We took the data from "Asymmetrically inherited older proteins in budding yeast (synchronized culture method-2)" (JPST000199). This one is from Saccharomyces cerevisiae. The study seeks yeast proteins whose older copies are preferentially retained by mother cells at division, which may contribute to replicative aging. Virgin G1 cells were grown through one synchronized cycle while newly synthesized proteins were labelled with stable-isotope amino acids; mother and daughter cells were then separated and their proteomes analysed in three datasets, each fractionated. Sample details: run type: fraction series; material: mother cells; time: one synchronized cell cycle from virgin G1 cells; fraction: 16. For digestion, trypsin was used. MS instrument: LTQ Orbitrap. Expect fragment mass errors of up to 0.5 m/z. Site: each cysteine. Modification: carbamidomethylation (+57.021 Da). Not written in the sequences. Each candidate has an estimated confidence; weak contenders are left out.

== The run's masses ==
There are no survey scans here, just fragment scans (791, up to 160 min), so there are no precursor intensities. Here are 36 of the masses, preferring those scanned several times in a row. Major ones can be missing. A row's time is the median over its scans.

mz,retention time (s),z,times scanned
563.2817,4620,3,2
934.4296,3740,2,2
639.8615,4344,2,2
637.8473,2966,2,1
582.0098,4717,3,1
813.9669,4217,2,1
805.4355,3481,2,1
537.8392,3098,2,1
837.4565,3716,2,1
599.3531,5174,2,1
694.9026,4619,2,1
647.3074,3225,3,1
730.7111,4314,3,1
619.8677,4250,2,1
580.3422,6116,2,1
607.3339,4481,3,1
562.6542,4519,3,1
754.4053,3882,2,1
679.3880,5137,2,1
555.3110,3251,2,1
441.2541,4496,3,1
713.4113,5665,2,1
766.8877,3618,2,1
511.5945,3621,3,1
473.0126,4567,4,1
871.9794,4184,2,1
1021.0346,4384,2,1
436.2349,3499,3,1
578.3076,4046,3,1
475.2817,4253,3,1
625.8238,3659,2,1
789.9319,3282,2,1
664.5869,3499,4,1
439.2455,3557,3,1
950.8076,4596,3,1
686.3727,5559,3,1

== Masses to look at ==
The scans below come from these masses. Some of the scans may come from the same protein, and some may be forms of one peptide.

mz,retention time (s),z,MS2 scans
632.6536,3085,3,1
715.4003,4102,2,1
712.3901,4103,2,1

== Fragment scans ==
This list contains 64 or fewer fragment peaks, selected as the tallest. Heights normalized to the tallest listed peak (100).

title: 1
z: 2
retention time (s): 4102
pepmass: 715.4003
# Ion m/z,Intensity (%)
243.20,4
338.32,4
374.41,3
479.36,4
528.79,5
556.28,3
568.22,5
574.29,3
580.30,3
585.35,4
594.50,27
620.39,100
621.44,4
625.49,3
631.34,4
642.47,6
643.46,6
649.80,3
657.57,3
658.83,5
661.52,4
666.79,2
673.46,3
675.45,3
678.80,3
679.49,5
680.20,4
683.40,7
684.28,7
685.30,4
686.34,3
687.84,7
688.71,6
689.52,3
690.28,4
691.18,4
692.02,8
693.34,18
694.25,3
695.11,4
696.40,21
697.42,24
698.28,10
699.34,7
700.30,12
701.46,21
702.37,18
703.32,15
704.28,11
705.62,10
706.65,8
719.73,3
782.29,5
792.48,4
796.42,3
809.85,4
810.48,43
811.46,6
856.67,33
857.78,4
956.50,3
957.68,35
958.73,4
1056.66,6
Matched peaks: y6 at 620.39, y8 +HV at 856.67, y9 +T at 957.68, y9++ at 479.36, y10 +V at 1056.66, y11++ +M at 594.50, b2 +IE at 243.20, b5 +MVT at 574.29, b7 +HV at 810.48, y7-H2O at 701.46, b5-H2O at 556.28, b6-H2O at 693.34, b7-H2O at 792.48, a6 at 683.40, y6 iso1 at 621.44, b6-H2O iso1 at 694.25, b7 iso1 at 811.46, y8 iso1 at 857.78, y9 iso1 at 958.73
Rank 1: IEMVTHVPSALAR[Label:13C(6)]
Match confidence: confident, 99%

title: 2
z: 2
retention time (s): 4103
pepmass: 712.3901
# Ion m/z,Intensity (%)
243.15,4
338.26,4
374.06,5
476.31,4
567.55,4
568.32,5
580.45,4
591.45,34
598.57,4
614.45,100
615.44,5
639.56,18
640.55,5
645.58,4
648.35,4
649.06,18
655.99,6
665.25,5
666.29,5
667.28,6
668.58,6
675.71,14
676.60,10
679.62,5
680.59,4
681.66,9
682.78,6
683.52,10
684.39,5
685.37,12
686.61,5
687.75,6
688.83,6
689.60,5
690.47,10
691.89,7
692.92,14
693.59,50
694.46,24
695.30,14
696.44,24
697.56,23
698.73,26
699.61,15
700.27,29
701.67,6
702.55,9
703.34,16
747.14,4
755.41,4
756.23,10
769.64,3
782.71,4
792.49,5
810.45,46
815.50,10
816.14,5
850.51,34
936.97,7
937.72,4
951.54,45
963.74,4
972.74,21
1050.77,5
Against scan 1, this peptide measures about 6.02 Da lighter. Shared peaks include that scan's b2 and b7. Moved by the same mass, divided by the ion's charge: that scan's y6 to 614.45, y8 to 850.51, y9 to 951.54, y9++ to 476.31, y10 to 1050.77.
Matched peaks: y6 at 614.45, y8 +HV at 850.51, y9 +T at 951.54, y9++ at 476.31, y10 +V at 1050.77, y11++ +M at 591.45, y12++ +E at 655.99, b2 +IE at 243.15, b3 +M at 374.06, b7 at 810.45, y7-NH3 at 696.44, b7-H2O at 792.49, precursor-H2O++ at 703.34, y6 iso1 at 615.44
Rank 1: IEMVTHVPSALAR
Match confidence: confident, 99%

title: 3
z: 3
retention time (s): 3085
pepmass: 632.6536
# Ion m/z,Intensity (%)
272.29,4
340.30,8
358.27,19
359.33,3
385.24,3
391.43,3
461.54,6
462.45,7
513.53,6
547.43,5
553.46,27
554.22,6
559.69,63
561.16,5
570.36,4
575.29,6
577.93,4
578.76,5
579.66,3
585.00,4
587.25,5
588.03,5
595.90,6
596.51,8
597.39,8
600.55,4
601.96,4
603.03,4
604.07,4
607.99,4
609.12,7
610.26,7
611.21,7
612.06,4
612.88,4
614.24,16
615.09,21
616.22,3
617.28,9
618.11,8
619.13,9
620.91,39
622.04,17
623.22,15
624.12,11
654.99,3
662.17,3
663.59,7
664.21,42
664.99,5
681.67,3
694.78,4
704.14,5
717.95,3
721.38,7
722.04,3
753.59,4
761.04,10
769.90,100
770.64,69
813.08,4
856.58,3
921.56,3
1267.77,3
Matched peaks: y3 +LPR[Label:13C(6)] at 391.43, y4 +A at 462.45, y8 at 856.58, y13++ at 664.21, y15++ +PD at 769.90, y16+++ +H at 559.69, b3 +YGH at 358.27, b5 +PD at 570.36, b14++ at 717.95, b15++ +A at 753.59, y15-H2O++ at 761.04, b3-H2O at 340.30, y16-H2O+++ or b5-NH3 at 553.46, b3 iso1 at 359.33
Rank 1: YGHPDGPQSTSHGIALPR[Label:13C(6)]
Match confidence: confident, 99%

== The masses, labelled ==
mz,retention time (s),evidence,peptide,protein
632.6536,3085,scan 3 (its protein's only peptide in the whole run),YGHPDGPQSTSHGIALPR[Label:13C(6)],SEC63 (rests on one peptide)
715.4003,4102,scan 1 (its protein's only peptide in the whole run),IEMVTHVPSALAR[Label:13C(6)],GPI16 (rests on one peptide)
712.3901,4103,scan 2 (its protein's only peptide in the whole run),IEMVTHVPSALAR,GPI16 (rests on one peptide)